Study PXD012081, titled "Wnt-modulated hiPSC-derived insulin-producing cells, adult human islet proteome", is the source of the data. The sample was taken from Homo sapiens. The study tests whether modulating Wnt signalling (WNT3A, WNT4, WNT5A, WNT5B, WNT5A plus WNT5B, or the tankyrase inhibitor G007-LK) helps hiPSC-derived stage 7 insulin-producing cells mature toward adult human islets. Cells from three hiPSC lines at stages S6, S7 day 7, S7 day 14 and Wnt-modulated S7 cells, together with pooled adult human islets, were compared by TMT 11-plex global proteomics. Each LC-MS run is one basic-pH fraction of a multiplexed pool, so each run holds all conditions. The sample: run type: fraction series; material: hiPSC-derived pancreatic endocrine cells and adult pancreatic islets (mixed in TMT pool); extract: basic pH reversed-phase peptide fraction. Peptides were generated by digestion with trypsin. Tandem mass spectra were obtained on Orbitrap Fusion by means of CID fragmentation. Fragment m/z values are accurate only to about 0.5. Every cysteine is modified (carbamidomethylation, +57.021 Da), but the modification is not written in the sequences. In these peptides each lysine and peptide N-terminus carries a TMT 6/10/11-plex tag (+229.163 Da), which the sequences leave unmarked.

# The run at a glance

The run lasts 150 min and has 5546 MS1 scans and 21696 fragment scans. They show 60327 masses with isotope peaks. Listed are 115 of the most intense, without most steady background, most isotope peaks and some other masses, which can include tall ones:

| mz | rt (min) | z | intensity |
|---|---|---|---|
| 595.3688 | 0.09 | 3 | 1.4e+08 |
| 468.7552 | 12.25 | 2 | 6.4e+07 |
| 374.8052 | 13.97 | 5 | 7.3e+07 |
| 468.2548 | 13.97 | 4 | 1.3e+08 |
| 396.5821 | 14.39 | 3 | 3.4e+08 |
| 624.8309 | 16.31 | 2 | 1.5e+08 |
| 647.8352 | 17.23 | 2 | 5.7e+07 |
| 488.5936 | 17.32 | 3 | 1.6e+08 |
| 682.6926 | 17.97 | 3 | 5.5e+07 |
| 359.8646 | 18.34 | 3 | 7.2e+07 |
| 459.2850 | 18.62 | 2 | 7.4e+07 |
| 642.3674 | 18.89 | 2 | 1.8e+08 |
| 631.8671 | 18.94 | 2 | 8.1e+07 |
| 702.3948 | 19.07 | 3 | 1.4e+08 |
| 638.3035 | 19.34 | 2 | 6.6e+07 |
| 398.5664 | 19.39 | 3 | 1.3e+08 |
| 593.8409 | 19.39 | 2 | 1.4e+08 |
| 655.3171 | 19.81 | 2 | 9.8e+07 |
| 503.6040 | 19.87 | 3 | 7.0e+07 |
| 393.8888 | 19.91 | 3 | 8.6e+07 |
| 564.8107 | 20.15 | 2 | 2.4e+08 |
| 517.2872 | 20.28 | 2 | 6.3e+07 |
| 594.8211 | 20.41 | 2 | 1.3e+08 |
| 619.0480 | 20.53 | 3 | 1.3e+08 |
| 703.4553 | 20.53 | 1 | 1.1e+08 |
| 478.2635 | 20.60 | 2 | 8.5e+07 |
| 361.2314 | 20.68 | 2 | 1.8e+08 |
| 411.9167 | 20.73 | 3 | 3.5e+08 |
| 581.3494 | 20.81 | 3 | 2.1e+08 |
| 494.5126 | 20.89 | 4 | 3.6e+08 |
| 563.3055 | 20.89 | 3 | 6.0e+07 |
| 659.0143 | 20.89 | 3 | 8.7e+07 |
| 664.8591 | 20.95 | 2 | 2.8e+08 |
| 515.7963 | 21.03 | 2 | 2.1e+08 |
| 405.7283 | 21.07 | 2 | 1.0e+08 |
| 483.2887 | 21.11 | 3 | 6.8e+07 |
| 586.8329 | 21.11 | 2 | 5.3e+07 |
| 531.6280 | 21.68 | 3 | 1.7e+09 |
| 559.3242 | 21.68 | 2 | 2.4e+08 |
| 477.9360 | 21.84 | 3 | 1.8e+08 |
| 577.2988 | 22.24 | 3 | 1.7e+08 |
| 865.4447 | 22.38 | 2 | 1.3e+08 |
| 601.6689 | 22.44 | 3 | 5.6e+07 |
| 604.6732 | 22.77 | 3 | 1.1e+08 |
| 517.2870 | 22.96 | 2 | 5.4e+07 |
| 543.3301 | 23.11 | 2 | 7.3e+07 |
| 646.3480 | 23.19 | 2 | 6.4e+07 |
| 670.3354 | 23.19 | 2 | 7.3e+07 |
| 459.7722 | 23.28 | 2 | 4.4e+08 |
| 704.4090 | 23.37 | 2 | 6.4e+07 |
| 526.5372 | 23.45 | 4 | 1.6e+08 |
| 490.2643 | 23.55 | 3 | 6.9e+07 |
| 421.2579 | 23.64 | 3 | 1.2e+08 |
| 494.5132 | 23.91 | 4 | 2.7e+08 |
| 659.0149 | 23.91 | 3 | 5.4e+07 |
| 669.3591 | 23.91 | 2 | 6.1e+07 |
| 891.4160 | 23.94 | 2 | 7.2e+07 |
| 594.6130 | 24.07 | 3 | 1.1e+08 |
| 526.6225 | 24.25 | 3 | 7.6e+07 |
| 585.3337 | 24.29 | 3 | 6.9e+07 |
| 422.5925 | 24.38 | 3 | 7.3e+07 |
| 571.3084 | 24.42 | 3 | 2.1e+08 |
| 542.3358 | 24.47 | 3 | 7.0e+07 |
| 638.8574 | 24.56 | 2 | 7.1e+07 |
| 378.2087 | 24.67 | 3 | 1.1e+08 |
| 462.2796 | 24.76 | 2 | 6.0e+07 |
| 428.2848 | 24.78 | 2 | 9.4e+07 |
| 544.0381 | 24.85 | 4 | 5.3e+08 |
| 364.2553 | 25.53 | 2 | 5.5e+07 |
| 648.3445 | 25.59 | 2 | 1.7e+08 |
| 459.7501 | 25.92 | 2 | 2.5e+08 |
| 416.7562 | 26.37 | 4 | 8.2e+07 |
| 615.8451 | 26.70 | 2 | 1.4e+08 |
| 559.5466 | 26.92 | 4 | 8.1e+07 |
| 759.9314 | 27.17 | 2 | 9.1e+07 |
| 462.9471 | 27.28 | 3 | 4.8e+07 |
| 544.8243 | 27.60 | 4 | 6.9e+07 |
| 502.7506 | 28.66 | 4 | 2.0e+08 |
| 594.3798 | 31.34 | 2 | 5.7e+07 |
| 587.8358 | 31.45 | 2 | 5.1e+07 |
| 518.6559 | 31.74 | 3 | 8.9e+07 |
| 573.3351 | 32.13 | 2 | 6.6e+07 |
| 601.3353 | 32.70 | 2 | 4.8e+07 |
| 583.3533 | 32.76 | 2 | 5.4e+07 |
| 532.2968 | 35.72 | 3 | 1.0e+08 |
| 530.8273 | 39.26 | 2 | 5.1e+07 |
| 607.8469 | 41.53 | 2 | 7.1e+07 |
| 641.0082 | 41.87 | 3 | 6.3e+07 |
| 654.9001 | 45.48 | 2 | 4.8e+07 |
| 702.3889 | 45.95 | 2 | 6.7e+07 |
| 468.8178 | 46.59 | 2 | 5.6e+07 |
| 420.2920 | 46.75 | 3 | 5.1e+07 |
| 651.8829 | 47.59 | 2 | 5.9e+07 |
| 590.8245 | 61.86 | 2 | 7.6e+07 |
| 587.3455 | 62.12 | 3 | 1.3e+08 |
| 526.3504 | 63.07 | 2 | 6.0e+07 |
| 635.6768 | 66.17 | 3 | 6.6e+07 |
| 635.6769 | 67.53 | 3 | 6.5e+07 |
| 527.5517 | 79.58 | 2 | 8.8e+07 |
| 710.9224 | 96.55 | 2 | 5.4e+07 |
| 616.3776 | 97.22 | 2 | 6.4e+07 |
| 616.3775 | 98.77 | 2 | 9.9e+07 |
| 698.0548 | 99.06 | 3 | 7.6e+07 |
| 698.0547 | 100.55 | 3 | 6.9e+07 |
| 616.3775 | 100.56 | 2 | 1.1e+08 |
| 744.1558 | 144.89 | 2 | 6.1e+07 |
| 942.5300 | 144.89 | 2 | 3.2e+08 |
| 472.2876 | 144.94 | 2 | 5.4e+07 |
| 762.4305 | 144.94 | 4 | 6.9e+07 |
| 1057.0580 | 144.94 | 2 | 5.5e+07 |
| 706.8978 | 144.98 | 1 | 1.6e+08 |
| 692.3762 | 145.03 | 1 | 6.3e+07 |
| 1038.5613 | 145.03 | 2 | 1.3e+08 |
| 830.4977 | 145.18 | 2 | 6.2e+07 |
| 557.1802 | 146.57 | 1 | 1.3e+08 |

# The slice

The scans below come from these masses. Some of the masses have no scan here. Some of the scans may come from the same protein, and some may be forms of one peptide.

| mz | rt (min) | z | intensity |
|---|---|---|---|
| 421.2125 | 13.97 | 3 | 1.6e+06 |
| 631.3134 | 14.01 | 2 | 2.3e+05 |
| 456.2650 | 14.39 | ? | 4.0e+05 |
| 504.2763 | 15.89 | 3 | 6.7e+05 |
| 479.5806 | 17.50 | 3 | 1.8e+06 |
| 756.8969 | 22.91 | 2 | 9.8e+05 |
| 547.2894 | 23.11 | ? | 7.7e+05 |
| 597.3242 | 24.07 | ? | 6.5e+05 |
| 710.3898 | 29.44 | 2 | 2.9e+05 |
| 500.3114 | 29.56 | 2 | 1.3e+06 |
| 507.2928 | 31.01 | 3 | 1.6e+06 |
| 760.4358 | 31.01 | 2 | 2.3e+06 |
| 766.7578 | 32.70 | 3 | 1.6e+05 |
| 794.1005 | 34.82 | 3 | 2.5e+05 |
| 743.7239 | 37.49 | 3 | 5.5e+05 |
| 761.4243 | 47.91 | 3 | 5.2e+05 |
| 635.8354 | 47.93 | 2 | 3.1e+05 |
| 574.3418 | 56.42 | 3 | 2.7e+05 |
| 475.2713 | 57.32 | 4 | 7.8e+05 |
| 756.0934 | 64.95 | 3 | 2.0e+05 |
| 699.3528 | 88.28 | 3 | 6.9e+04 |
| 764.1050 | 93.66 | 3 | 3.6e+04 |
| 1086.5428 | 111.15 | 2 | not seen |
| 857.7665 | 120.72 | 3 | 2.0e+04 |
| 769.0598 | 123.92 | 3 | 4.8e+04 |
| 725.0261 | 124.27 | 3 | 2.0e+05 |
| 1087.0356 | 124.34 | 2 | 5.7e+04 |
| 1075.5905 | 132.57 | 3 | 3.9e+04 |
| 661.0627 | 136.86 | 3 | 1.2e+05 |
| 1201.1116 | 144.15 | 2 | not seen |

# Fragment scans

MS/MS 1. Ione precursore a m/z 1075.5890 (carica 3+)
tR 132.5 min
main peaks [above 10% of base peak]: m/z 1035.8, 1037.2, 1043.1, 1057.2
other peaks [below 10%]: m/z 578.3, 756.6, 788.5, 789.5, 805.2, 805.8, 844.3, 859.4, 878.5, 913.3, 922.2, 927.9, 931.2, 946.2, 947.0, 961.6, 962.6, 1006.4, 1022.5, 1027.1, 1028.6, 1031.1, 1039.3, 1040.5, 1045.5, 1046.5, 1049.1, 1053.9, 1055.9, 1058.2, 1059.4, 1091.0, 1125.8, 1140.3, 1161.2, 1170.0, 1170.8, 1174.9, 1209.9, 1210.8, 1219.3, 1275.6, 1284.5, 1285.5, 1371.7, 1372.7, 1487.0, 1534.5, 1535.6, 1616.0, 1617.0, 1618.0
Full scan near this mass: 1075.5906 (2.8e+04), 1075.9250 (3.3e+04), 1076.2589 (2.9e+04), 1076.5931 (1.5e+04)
Ion assignments: b12-H3PO4^2 at 756.6, b8-H2O at 913.3, b15-H3PO4^2 at 922.2, y15^2 at 1035.8, precursor-H3PO4^3 at 1043.1, b10-H3PO4 at 1057.2, b10-H3PO4 13C at 1058.2, y10 at 1284.5, y10 13C at 1285.5
Peptide call: TGQAGSLSGS[Phospho]PKPFSPQLSAPITTK
Probability correct: 70%
Could also be: TGQAGSLS[Phospho]GSPKPFSPQLSAPITTK (confidence 10%); something else (confidence 20%)
Source protein: MYND-type zinc finger-containing chromatin reader ZMYND8 (ZMYND8, Q9ULU4), if the peptide is right

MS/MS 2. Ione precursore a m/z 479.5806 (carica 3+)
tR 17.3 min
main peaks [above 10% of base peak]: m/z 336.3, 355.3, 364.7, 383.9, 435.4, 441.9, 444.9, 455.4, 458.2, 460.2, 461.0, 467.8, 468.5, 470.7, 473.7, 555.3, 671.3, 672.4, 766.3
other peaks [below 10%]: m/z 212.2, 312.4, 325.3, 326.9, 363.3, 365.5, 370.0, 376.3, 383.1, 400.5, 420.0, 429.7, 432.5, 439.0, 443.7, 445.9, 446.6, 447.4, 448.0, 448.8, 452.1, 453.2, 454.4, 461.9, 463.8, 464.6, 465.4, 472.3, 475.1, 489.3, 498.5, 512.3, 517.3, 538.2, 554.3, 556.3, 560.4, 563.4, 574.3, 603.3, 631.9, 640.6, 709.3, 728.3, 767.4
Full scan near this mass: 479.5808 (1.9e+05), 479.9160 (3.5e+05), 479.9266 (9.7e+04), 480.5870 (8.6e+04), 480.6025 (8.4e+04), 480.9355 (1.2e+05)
Ion assignments: y7^2 at 336.3, b7^2 at 355.3, y8^2 at 364.7, b8^2 at 383.9, b9^2 at 432.5, y10^2 at 441.9, y4 at 460.2, y11^2 at 470.7, precursor-H2O^3 at 473.7, y5 at 517.3, b5 at 555.3, y6 at 574.3, y7 at 671.3, y7 13C at 672.4, b7 at 709.3, y8 at 728.3, b8 at 766.3, b8 13C at 767.4
Peptide call: GGPGGPGGPGGPMGR
Probability correct: 99%
Source protein: RNA-binding protein EWS (EWSR1, Q01844)

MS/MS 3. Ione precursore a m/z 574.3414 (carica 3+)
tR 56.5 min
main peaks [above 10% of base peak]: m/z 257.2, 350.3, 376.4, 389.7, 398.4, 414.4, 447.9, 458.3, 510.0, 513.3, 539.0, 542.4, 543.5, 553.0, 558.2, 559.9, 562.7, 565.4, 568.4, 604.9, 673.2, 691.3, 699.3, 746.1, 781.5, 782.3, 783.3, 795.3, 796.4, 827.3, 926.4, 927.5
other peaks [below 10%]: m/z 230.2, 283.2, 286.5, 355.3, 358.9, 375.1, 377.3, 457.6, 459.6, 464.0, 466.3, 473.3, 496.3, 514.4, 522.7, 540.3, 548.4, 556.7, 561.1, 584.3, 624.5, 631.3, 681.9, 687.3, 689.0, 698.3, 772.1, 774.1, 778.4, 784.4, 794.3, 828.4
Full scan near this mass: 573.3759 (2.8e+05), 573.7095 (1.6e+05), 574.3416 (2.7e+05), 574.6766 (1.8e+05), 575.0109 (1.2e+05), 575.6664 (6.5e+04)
Ion assignments: y2^2 at 257.2, y1 at 376.4, y1 13C at 377.3, y5^2 at 398.4, b5^2 at 414.4, y6^2 at 447.9, b2 at 458.3, b6^2 at 464.0, y2 at 513.3, y2 13C at 514.4, precursor-H2O^3 at 568.4, y3 at 584.3, b9^2 at 604.9, b10^2 at 673.2, y10^2 at 689.0, y4 at 698.3, b4 at 699.3, y5 at 795.3, y5 13C at 796.4, b5 at 827.3, b5 13C at 828.4, b6 at 926.4, b6 13C at 927.5
Peptide call: DLLQQVPNAHK
Probability correct: 99%
Source protein: Kinesin-like protein KIF21A (KIF21A, Q7Z4S6)

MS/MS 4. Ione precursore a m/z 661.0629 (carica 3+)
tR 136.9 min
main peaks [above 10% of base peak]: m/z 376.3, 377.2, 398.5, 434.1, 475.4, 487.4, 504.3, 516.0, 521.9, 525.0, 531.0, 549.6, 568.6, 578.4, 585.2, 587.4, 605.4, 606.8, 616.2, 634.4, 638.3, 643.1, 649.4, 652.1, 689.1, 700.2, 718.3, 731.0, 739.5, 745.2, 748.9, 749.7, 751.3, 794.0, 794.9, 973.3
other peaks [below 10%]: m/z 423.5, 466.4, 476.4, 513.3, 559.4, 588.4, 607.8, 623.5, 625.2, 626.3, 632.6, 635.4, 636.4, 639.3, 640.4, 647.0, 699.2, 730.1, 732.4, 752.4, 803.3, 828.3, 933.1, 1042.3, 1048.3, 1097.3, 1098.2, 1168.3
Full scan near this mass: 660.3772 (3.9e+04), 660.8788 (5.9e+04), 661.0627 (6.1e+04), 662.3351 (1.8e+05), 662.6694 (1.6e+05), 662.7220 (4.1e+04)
Ion assignments: y1 at 376.3, y1 13C at 377.2, b7-H2O^2 at 466.4, b7^2 at 475.4, y2-NH3 at 487.4, y2 at 504.3, b8-H2O^2 at 516.0, b8^2 at 525.0, b9^2 at 568.6, y3-H2O at 587.4, y3 at 605.4, y9^2 at 616.2, b10-H2O^2 at 623.5, b10^2 at 632.6, b4 at 638.3, b4 13C at 639.3, b11^2 at 689.1, y4 at 718.3, b12^2 at 739.5, b5 at 751.3, b5 13C at 752.4
Peptide call: DPPVLPTVSQLTQK
Probability correct: 99%
Source protein: Speckle targeted PIP5K1A-regulated poly(A) polymerase (TUT1, Q9H6E5)

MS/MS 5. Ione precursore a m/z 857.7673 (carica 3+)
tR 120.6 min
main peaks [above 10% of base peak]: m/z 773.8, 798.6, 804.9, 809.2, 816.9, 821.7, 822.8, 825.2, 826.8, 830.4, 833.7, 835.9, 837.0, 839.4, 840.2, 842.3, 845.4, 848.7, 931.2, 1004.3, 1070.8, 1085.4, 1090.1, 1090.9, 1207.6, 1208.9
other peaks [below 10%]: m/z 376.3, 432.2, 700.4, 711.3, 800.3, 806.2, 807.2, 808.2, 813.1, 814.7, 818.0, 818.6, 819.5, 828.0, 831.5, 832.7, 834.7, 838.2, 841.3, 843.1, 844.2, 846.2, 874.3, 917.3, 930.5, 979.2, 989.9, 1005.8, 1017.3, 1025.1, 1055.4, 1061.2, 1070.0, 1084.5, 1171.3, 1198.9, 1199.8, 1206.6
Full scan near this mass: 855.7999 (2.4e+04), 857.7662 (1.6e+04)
Ion assignments: y1 at 376.3, b2 at 432.2, b8^2 at 700.4, y4 at 711.3, b9^2 at 773.8, b10^2 at 809.2, y5 at 825.2, b12^2 at 931.2, b14^2 at 1070.0, y14^2 at 1070.8
Peptide call: SDEGKYTCFAENFMGK
Probability correct: 99%
Source protein: Contactin-2 (CNTN2, Q02246)

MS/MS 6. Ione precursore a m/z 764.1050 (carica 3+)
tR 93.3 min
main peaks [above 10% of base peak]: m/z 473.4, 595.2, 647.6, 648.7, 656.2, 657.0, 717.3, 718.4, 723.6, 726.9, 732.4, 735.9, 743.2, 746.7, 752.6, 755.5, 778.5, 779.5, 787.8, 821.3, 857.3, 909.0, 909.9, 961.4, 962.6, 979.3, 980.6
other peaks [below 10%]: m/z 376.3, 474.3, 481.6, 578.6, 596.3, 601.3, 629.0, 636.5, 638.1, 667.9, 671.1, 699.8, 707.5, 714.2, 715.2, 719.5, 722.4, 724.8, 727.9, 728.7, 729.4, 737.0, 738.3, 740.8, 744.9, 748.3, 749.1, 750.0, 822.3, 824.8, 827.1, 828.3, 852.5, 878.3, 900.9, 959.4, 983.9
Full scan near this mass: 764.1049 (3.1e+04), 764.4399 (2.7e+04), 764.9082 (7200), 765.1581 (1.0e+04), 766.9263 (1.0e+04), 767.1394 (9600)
Ion assignments: y1 at 376.3, y2 at 473.4, y2 13C at 474.3, y10^2 at 656.2, y4 at 717.3, y4 13C at 718.4, b4 at 722.4, b12^2 at 723.6, b13-H2O^2 at 778.5, b13^2 at 787.8, b5 at 821.3, b5 13C at 822.3, b6 at 878.3, b15^2 at 909.9, y6 at 959.4, b7-H2O at 961.4, b7 at 979.3
Peptide call: HIIEVGTPPTGNQPFPK
Probability correct: 99%
Source protein: Clathrin heavy chain 1 (CLTC, Q00610)

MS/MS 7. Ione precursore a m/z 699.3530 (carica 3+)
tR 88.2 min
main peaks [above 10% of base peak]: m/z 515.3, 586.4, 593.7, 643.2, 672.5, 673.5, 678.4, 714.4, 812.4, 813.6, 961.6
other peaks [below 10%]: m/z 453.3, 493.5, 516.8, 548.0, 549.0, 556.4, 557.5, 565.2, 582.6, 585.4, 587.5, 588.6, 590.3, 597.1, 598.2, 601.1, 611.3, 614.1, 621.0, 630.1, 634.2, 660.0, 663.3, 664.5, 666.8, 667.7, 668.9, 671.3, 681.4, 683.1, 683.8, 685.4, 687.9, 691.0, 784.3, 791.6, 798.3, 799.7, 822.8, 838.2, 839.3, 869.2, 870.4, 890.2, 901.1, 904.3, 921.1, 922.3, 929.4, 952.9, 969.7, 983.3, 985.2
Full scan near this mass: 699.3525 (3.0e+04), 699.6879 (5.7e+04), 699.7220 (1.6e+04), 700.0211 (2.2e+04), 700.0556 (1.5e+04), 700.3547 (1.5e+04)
Ion assignments: b3 at 515.3, b4 at 586.4, b4 13C at 587.5, y4 at 590.3, b10^2 at 630.1, y10^2 at 643.2, b6 at 812.4, b13-H2O^2 at 813.6, y6 at 838.2, y6 13C at 839.3, b15^2 at 961.6
Peptide call: VADAILGNQM[Oxidation]FTHYDR
Probability correct: 99%
Source protein: Clathrin heavy chain 1 (CLTC, Q00610)

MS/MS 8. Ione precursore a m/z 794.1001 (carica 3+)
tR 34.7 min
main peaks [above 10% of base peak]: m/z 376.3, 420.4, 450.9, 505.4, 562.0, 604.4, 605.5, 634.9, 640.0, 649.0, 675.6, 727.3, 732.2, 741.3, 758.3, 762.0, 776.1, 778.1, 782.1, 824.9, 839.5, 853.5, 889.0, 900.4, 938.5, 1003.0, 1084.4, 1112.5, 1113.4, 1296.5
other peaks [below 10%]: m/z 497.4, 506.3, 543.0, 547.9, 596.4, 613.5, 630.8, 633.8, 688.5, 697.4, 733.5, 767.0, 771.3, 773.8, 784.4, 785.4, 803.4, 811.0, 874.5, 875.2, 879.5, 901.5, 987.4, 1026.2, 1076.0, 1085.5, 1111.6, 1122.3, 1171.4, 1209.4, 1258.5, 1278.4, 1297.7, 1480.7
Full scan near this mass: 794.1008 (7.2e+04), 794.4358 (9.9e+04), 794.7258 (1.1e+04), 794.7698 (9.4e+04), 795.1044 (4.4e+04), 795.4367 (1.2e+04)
Ion assignments: y1 at 376.3, b5^2 at 420.4, y7^2 at 450.9, b7^2 at 497.4, y2 at 505.4, y2 13C at 506.3, y9^2 at 543.0, b8^2 at 562.0, y3 at 604.4, b3 at 613.5, b10-H2O^2 at 640.0, b10^2 at 649.0, y4 at 675.6, b11-H2O^2 at 688.5, b11^2 at 697.4, y5 or b12-H2O^2 at 732.2, b12^2 at 741.3, y14^2 at 771.3, y6 at 803.4, b14^2 at 824.9, b5 at 839.5, b15^2 at 853.5, b6-NH3 at 879.5, b16^2 at 889.0, y7 at 900.4, y7 13C at 901.5, b17^2 at 938.5, y8 at 987.4, b18^2 at 1003.0, b10 at 1296.5, b12 at 1480.7
Peptide call: VRQPEGPESSPSPAGAVEK
Probability correct: 99%
Source protein: Killer cell lectin-like receptor subfamily G member 2 (KLRG2, A4D1S0)

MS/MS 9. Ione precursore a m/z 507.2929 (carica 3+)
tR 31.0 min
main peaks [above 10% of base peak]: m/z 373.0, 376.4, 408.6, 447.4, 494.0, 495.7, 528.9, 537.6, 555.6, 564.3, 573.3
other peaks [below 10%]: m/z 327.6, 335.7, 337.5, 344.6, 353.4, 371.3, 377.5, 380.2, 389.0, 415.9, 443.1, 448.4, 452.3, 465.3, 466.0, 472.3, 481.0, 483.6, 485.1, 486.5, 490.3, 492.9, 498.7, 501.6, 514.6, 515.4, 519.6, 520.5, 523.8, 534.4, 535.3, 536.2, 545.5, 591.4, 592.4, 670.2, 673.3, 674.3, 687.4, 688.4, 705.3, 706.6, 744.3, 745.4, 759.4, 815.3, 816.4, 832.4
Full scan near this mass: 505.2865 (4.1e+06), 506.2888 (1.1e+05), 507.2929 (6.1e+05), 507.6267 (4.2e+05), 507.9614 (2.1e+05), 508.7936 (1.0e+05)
Ion assignments: y5^2 at 353.4, b5^2 at 373.0, y1 at 376.4, y1 13C at 377.5, b6^2 at 408.6, y2 at 447.4, b7^2 at 465.3, b8^2 at 494.0, y3 at 534.4, y3 13C at 535.3, b9^2 at 537.6, b3 at 545.5, b10^2 or y4-H2O at 573.3, y4 at 591.4, y4 13C at 592.4, b4 at 673.3, b4 13C at 674.3
Peptide call: AFPQAANGSAK
Probability correct: 99%
Source protein: Acyl-protein thioesterase 2 (LYPLA2, O95372)

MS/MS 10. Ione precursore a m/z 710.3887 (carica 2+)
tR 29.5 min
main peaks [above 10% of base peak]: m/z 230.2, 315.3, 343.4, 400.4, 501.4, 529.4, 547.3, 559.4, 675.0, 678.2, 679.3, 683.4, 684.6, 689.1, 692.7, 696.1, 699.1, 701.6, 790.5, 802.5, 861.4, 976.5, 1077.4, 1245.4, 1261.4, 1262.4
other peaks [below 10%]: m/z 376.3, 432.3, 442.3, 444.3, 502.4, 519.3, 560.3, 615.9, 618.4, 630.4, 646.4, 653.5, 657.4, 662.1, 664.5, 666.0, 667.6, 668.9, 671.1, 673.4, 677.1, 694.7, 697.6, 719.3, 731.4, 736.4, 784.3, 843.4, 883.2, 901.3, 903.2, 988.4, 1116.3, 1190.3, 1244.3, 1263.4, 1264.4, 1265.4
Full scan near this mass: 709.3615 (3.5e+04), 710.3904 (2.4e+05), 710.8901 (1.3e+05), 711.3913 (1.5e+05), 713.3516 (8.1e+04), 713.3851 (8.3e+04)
Ion assignments: a1 at 315.3, b1 at 343.4, y4 at 432.3, b2 at 444.3, y5 at 519.3, b3 at 559.4, b3 13C at 560.3, y6 at 618.4, b4 at 630.4, a5 at 673.4, b5-H2O at 683.4, b5-H2O 13C at 684.6, precursor-H2O^2 at 701.6, y7 at 719.3, y8 at 790.5, b6 at 802.5, y9-H2O at 843.4, y9 at 861.4, y10 at 976.5, b8 at 988.4, y11 at 1077.4
Peptide call: LTDAATVSGAER
Probability correct: 99%
Source protein: Acyl-protein thioesterase 2 (LYPLA2, O95372)

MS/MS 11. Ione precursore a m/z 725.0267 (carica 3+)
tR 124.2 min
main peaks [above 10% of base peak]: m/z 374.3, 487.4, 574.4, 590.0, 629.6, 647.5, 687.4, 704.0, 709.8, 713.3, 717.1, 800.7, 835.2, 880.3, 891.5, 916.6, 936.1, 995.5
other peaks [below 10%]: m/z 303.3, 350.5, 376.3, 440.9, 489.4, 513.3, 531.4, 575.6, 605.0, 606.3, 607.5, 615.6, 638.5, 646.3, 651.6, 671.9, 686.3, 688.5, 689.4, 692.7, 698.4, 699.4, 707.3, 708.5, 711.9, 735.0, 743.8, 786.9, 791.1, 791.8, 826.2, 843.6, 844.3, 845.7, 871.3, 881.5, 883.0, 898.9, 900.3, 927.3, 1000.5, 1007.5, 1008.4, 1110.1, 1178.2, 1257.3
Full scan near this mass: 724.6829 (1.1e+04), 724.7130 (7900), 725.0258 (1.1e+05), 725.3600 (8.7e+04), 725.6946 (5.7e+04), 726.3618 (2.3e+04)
Ion assignments: y3 at 374.3, y4 at 487.4, b3-H2O at 513.3, b3 at 531.4, y5 at 574.4, y10^2 at 590.0, b9^2 at 629.6, b4 at 646.3, y11^2 at 647.5, y6 at 687.4, y6 13C at 688.5, b5-H2O at 699.4, b11^2 at 743.8, b12-H2O^2 or b12-NH3^2 at 791.8, b12^2 at 800.7, b6 at 880.3, b6 13C at 881.5, b14-H2O^2 at 891.5, y8 at 916.6, b15^2 at 936.1, b7 at 995.5
Peptide call: TSIDAYDN[Deamidated]FDNISLAQR
Probability correct: 90%
Could also be: TSIDAYDNFDN[Deamidated]ISLAQR (confidence 5%)
Source protein: Clathrin heavy chain 1 (CLTC, Q00610)

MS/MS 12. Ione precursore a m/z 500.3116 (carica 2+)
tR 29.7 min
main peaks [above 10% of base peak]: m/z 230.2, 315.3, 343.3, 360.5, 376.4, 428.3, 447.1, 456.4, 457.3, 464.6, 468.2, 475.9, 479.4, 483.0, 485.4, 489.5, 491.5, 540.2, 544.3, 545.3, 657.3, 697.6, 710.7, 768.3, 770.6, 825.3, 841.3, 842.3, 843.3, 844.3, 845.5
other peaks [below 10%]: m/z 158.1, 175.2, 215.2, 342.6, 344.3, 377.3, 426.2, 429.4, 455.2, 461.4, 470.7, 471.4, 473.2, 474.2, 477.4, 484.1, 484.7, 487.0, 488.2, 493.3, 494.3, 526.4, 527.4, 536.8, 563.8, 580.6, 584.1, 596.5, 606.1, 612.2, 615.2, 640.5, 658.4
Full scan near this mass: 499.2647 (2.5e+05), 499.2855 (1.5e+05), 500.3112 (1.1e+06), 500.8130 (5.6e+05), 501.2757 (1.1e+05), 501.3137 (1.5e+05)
Ion assignments: y1-NH3 at 158.1, y1 at 175.2, a1 at 315.3, b1 at 343.3, a2 at 428.3, y4 at 447.1, b2 at 456.4, b2 13C at 457.3, precursor-H2O^2 at 491.5, y5-H2O at 526.4, y5 at 544.3, y5 13C at 545.3, b4 at 640.5, y6 at 657.3, y6 13C at 658.4, b5 at 697.6
Peptide call: LLPSGQR
Probability correct: 55%
Could also be: LIPSGAGR (confidence 30%); something else (confidence 15%)

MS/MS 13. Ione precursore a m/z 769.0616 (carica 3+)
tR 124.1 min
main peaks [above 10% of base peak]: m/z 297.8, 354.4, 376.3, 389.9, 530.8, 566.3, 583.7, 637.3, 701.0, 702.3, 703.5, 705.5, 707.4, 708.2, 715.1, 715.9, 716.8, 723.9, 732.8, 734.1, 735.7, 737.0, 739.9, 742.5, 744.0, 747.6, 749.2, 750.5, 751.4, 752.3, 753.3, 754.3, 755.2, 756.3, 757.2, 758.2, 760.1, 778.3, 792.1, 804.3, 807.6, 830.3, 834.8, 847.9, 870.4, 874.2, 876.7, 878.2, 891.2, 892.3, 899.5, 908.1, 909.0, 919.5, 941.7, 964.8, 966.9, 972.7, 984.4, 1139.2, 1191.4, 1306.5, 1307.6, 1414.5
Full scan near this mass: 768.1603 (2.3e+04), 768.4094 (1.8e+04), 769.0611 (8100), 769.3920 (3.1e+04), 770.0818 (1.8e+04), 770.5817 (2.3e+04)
Ion assignments: b3^2 at 297.8, b4^2 at 354.4, b5^2 at 389.9, y4 or a3 at 566.3, b8^2 at 583.7, y5 at 637.3, b10-H2O^2 at 705.5, b4 at 707.4, y6 at 750.5, b5 or b11^2 at 778.3, b12^2 at 834.8, b13^2 at 870.4, y7 at 878.2, b6 at 891.2, b6 13C at 892.3, b15^2 at 984.4, y11 at 1414.5
Peptide call: IHNLALN[Deamidated]CCTQLADLYR
Probability correct: 60%
Could also be: IHN[Deamidated]LALNCCTQLADLYR (confidence 30%)
Source protein: Protein transport protein Sec24C (SEC24C, P53992)

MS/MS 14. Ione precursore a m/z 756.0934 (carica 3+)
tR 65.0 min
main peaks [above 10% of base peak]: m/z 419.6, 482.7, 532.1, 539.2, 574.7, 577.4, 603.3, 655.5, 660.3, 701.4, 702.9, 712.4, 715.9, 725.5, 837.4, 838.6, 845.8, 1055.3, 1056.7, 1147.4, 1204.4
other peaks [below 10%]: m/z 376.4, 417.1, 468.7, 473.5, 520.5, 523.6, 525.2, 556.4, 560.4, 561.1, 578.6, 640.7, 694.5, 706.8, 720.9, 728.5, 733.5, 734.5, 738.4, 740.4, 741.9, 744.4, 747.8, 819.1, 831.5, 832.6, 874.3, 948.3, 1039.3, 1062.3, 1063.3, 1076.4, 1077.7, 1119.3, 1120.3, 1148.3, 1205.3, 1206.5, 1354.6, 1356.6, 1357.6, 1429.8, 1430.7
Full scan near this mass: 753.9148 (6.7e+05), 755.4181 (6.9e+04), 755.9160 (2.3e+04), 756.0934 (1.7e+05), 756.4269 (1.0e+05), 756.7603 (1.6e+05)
Ion assignments: y8^2 at 532.1, b5^2 at 539.2, b6^2 at 574.7, y4 at 577.4, y4 13C at 578.6, b7^2 at 603.3, b2-NH3 at 701.4, b9-NH3^2 or b9-H2O^2 at 706.8, b9^2 at 715.9, y5 at 740.4, y6 at 837.4, y6 13C at 838.6, b11^2 at 845.8, y8 at 1062.3, y8 13C at 1063.3, b5 at 1076.4, y9 at 1119.3, y9 13C at 1120.3, b6 at 1147.4, b6 13C at 1148.3, b7 at 1204.4, b7 13C at 1205.3, b9 at 1429.8, b9 13C at 1430.7
Peptide call: KMNMLAGPQPYGGSK
Probability correct: 99%
Source protein: 182 kDa tankyrase-1-binding protein (TNKS1BP1, Q9C0C2)

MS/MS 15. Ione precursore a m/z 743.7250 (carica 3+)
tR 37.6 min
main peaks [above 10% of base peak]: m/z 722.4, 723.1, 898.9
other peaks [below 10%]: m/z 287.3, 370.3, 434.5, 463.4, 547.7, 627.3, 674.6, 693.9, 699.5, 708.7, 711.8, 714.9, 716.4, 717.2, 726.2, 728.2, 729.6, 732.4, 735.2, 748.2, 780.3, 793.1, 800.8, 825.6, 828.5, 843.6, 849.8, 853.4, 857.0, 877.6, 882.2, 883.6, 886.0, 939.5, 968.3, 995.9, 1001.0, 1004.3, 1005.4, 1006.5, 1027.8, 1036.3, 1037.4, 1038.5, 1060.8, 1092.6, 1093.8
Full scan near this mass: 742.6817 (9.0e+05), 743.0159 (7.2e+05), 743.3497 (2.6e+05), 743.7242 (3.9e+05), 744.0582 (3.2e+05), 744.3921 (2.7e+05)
Ion assignments: b13^2 at 722.4, y19^2 at 849.8, y20^2 at 898.9, b7-NH3 at 1005.4, b7-NH3 13C at 1006.5
Peptide call: GM[Oxidation]PPPLR[Dimethyl]GGPGGPGGPGGPMGR
Probability correct: 75%
Could also be: something else (confidence 25%)
Source protein: RNA-binding protein EWS (EWSR1, Q01844), if the peptide is right

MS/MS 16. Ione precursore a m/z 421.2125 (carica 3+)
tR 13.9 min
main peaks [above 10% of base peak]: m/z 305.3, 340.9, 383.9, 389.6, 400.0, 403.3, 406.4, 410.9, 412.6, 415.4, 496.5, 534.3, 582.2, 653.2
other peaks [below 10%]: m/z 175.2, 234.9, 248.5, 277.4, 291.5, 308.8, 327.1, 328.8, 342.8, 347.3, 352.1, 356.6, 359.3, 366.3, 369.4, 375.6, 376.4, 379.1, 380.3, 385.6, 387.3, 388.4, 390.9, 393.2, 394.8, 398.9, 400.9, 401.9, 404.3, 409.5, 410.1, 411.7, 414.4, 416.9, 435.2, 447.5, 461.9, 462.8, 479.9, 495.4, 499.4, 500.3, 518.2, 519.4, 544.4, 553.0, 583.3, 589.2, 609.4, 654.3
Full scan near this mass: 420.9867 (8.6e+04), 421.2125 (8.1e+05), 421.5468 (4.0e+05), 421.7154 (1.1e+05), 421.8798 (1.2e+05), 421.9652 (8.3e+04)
Ion assignments: y1 at 175.2, b3^2 at 305.3, b4^2 at 340.9, b1 at 359.3, y6^2 at 383.9, b5^2 at 414.4, precursor-H2O^3 at 415.4, y3 at 435.2, b2 at 496.5, y4 at 582.2, y4 13C at 583.3, b3 at 609.4, y5 at 653.2, y5 13C at 654.3
Peptide call: EHLAM[Oxidation]MER
Probability correct: 85%
Could also be: EHLAMM[Oxidation]ER (confidence 10%)
Source protein: Dual specificity protein kinase CLK1 (CLK1, P49759) (or a close relative)

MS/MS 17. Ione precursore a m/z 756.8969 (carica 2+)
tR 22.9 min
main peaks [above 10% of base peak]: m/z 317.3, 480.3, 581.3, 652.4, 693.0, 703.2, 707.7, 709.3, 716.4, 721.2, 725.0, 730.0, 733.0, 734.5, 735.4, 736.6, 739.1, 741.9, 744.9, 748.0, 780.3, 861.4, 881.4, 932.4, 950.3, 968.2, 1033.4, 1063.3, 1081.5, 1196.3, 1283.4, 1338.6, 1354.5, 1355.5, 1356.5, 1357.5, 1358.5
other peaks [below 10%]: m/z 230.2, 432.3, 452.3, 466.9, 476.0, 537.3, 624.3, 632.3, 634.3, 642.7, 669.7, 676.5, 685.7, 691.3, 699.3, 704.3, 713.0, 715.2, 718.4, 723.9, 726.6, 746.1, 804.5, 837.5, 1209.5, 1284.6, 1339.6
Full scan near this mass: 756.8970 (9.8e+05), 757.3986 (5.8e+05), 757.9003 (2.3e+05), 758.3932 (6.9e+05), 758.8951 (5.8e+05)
Ion assignments: b1 at 317.3, y3 at 432.3, a2 at 452.3, y9^2 at 466.9, b2 at 480.3, b3 at 581.3, a4 at 624.3, y5 at 632.3, b4-H2O at 634.3, b4 at 652.4, b5-H2O at 691.3, b5 at 709.3, y6-H2O at 715.2, precursor-H2O^2 at 748.0, b6 at 780.3, y7 at 804.5, y8 at 861.4, b7 at 881.4, y9 at 932.4, b8-H2O at 950.3, b8 at 968.2, y10 at 1033.4, b9 at 1081.5, y11 at 1196.3, b10 at 1209.5, b11 at 1338.6, b11 13C at 1339.6
Peptide call: SYTAGATSLQER
Probability correct: 99%
Source protein: Major facilitator superfamily domain-containing protein 8 (MFSD8, Q8NHS3)

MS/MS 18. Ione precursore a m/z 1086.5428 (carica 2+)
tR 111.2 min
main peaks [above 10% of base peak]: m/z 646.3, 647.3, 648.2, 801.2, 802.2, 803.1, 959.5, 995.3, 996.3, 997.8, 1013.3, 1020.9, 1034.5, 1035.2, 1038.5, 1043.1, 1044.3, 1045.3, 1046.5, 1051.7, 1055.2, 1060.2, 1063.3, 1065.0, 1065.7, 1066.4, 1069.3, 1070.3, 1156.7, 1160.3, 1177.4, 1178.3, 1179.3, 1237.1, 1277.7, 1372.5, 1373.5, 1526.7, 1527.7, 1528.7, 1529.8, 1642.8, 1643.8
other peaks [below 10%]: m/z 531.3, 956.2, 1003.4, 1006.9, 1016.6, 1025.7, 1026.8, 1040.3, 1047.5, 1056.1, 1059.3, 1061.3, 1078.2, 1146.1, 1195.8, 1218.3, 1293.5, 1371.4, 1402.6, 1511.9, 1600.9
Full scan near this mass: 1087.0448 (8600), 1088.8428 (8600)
Relative to scan 11, this peptide measures about 0.99 Da lighter. Shared peaks include scan 11's b3, b4 and b7.
Ion assignments: b3 at 531.3, b4 at 646.3, y7 at 801.2, b7 at 995.3, y9 at 1063.3, y10 at 1177.4, b10 at 1371.4, y13 at 1526.7
Peptide call: TSIDAYDNFDNISLAQR
Probability correct: 90%
Source protein: Clathrin heavy chain 1 (CLTC, Q00610)

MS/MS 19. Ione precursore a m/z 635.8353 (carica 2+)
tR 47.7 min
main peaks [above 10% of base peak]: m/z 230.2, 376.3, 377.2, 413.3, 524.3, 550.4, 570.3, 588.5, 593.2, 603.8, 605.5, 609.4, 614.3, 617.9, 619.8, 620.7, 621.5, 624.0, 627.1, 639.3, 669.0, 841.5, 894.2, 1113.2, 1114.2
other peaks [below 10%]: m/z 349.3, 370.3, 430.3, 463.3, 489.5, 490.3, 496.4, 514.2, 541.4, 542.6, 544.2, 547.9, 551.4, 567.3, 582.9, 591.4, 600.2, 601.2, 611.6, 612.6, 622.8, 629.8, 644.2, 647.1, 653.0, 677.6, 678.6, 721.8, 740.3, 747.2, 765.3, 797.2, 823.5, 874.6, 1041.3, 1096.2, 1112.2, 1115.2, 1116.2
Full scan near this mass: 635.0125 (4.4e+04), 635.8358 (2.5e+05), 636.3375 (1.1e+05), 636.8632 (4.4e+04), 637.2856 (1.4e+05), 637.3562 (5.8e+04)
Ion assignments: a1 at 349.3, b1 at 377.2, y4-NH3 at 413.3, y4 at 430.3, a2 at 496.4, y5-NH3 at 514.2, b2 at 524.3, y6-H2O at 614.3, precursor-H2O^2 at 627.1, b3 at 639.3, b4 at 740.3, b5-H2O at 823.5, b5 at 841.5
Peptide call: FFDTTPTGR
Probability correct: 99%
Source protein: ATP-binding cassette sub-family C member 2 (ABCC2, Q92887) (or a close relative)

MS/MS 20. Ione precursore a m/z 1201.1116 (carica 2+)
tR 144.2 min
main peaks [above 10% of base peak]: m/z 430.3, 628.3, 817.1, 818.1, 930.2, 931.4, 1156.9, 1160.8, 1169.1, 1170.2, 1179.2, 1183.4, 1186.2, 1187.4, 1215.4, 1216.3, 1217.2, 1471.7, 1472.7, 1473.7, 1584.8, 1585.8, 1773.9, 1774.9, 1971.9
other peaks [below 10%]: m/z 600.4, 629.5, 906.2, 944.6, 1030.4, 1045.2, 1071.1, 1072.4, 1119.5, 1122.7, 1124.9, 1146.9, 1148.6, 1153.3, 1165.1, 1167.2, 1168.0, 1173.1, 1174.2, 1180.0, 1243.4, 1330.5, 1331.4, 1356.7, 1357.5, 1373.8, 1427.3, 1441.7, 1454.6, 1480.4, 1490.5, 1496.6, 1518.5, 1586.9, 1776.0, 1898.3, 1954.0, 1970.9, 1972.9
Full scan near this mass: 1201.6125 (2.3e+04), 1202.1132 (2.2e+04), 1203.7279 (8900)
Ion assignments: b2 at 430.3, a4 at 600.4, b4 at 628.3, y7 at 817.1, y8 at 930.2, y9 at 1045.2, b9 at 1186.2, y11 at 1215.4, b10 at 1243.4, y12 at 1330.5, b11 at 1356.7, y13-NH3 at 1441.7, b12-NH3 at 1454.6, b12 at 1471.7, b13 at 1584.8, y16 at 1773.9, y18-H2O at 1954.0, a17 at 1970.9, y18 at 1971.9, y18 13C at 1972.9
Peptide call: LSPTPSMQDGLDLPSETDLR
Probability correct: 99%
Source protein: Cyclin-L1 (CCNL1, Q9UK58)

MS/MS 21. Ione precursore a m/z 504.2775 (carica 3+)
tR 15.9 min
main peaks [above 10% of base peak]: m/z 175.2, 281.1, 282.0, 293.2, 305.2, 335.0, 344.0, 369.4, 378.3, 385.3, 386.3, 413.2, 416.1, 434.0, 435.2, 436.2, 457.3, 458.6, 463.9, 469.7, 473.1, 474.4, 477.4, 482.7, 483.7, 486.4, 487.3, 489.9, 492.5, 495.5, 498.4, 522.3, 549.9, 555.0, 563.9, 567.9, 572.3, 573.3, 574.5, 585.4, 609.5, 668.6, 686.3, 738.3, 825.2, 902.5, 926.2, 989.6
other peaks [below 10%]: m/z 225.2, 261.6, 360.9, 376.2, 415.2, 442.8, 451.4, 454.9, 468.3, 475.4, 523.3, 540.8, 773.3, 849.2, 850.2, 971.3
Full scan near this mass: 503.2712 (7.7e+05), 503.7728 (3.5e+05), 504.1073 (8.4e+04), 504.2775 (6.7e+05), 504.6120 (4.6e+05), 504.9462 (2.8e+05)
Ion assignments: y1 at 175.2, y4^2 at 261.6, y5^2 at 305.2, b5-H2O^2 at 378.3, y3 at 385.3, y3 13C at 386.3, y7^2 at 413.2, b6-H2O^2 at 442.8, b2 at 457.3, y8^2 at 463.9, b7-H2O^2 at 486.4, b7^2 at 495.5, precursor-H2O^3 at 498.4, y4 at 522.3, y4 13C at 523.3, b8-H2O^2 at 555.0, b8^2 at 563.9, b3 at 585.4, y5 at 609.5, b4 at 686.3, b6 at 902.5, b7 at 989.6
Peptide call: NIQTSESHPLR
Probability correct: 99%
Source protein: Receptor-type tyrosine-protein phosphatase eta (PTPRJ, Q12913)

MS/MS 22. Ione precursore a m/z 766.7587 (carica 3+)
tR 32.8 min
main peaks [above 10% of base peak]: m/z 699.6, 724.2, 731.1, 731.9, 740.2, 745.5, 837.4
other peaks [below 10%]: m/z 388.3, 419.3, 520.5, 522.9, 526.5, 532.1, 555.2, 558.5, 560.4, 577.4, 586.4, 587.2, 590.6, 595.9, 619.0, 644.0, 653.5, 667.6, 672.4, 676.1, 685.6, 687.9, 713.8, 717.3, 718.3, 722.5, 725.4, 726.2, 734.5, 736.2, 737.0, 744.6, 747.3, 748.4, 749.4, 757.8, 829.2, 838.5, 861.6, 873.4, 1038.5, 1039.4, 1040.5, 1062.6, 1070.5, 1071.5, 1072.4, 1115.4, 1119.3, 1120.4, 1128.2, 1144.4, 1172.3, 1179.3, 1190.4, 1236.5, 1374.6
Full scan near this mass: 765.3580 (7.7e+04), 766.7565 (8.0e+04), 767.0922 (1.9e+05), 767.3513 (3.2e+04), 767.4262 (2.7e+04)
Against scan 14, this peptide measures about 32.00 Da heavier. Recurring here: scan 14's y4, y5, y6 and y8. Shifted by that mass, divided by the ion's charge: scan 14's b6^2 to 590.6, b7^2 to 619.0, b11^2 to 861.6.
Ion assignments: y6^2 at 419.3, y4 at 577.4, b6^2 at 590.6, b7^2 at 619.0, b8^2 at 667.6, b9^2 at 731.1, b2 at 734.5, y5 at 740.2, y6 at 837.4, y6 13C at 838.5, b11^2 at 861.6, y8 at 1062.6
Peptide call: KM[Oxidation]NM[Oxidation]LAGPQPYGGSK
Probability correct: 99%
Source protein: 182 kDa tankyrase-1-binding protein (TNKS1BP1, Q9C0C2)

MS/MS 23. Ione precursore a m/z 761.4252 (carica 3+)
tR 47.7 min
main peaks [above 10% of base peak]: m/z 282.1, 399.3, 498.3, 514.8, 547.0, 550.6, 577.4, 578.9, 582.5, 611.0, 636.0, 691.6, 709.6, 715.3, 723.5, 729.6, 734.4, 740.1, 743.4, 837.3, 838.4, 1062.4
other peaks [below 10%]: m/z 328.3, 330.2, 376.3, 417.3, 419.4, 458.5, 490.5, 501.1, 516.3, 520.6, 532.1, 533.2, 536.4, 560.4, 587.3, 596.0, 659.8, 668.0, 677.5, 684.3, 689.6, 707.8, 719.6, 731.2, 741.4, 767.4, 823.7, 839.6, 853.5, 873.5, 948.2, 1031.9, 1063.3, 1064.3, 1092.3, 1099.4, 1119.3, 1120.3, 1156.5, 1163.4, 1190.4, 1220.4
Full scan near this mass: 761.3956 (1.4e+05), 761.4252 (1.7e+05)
Compared with scan 22, the neutral mass is about 16.00 Da lighter. Shared peaks include that scan's y4, y5, y6, y6^2 and y8. Moved by the same mass, divided by the ion's charge: that scan's b6^2 to 582.5, b7^2 to 611.0, b9^2 to 723.5, b11^2 to 853.5.
Ion assignments: y1 at 376.3, y6^2 at 419.4, b5^2 at 547.0, y4 at 577.4, b6^2 at 582.5, b1 at 587.3, y10^2 at 596.0, b7^2 at 611.0, b9^2 at 723.5, y5 at 740.1, y6 at 837.3, y6 13C at 838.4, b11^2 at 853.5, y8 at 1062.4, y8 13C at 1063.3, y9 at 1119.3, y9 13C at 1120.3, b6 at 1163.4, y10 at 1190.4
Peptide call: KMNM[Oxidation]LAGPQPYGGSK
Probability correct: 50%
Could also be: KM[Oxidation]NMLAGPQPYGGSK (confidence 50%)
Source protein: 182 kDa tankyrase-1-binding protein (TNKS1BP1, Q9C0C2)

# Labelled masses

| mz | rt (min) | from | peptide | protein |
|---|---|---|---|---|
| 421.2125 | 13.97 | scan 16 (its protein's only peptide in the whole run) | EHLAM[Oxidation]MER (site uncertain) | CLK1 (or a close relative) (rests on one peptide) |
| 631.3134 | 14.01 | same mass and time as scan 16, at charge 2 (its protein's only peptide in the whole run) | EHLAM[Oxidation]MER (site uncertain) | CLK1 (or a close relative) (rests on one peptide) |
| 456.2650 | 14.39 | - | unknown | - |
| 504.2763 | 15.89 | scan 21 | NIQTSESHPLR | PTPRJ |
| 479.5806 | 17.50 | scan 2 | GGPGGPGGPGGPMGR | EWSR1 |
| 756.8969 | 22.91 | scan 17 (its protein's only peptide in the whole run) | SYTAGATSLQER | MFSD8 (rests on one peptide) |
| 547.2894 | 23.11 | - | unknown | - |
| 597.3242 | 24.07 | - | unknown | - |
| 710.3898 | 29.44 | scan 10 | LTDAATVSGAER | LYPLA2 |
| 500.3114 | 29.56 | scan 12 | LLPSGQR (uncertain) | - |
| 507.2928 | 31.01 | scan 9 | AFPQAANGSAK | LYPLA2 |
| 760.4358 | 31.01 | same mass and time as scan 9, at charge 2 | AFPQAANGSAK | LYPLA2 |
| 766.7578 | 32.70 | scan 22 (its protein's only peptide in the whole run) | KM[Oxidation]NM[Oxidation]LAGPQPYGGSK | TNKS1BP1 (rests on one peptide) |
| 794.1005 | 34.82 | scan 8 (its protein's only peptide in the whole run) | VRQPEGPESSPSPAGAVEK | KLRG2 (rests on one peptide) |
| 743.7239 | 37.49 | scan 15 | GM[Oxidation]PPPLR[Dimethyl]GGPGGPGGPGGPMGR (uncertain) | EWSR1, if the peptide is right |
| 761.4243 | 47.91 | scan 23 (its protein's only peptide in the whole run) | KMNM[Oxidation]LAGPQPYGGSK (site uncertain) | TNKS1BP1 (rests on one peptide) |
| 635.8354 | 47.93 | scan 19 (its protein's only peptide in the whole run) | FFDTTPTGR | ABCC2 (or a close relative) (rests on one peptide) |
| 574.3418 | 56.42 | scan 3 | DLLQQVPNAHK | KIF21A |
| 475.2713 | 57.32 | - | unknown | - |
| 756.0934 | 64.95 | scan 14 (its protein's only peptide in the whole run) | KMNMLAGPQPYGGSK | TNKS1BP1 (rests on one peptide) |
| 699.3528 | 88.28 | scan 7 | VADAILGNQM[Oxidation]FTHYDR | CLTC |
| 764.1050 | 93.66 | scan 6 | HIIEVGTPPTGNQPFPK | CLTC |
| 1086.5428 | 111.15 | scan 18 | TSIDAYDNFDNISLAQR | CLTC |
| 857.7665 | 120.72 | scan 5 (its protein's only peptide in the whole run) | SDEGKYTCFAENFMGK | CNTN2 (rests on one peptide) |
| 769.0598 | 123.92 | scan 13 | IHNLALN[Deamidated]CCTQLADLYR (site uncertain) | SEC24C |
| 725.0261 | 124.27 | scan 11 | TSIDAYDN[Deamidated]FDNISLAQR (site uncertain) | CLTC |
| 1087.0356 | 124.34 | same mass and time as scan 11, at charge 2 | TSIDAYDN[Deamidated]FDNISLAQR (site uncertain) | CLTC |
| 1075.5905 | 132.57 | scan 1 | TGQAGSLSGS[Phospho]PKPFSPQLSAPITTK (uncertain) | ZMYND8, if the peptide is right |
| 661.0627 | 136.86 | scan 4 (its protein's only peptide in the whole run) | DPPVLPTVSQLTQK | TUT1 (rests on one peptide) |
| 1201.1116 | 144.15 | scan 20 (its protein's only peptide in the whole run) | LSPTPSMQDGLDLPSETDLR | CCNL1 (rests on one peptide) |

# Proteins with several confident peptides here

- Scans 6, 7, 11 and 18: 3 peptides of Clathrin heavy chain 1 (CLTC, Q00610). These scans cover residues 229-245, 595-610 and 1482-1498 of its 1675 residues.
- Scans 9 and 10: 2 peptides of Acyl-protein thioesterase 2 (LYPLA2, O95372). These scans cover residues 11-22 and 154-164 of its 231 residues.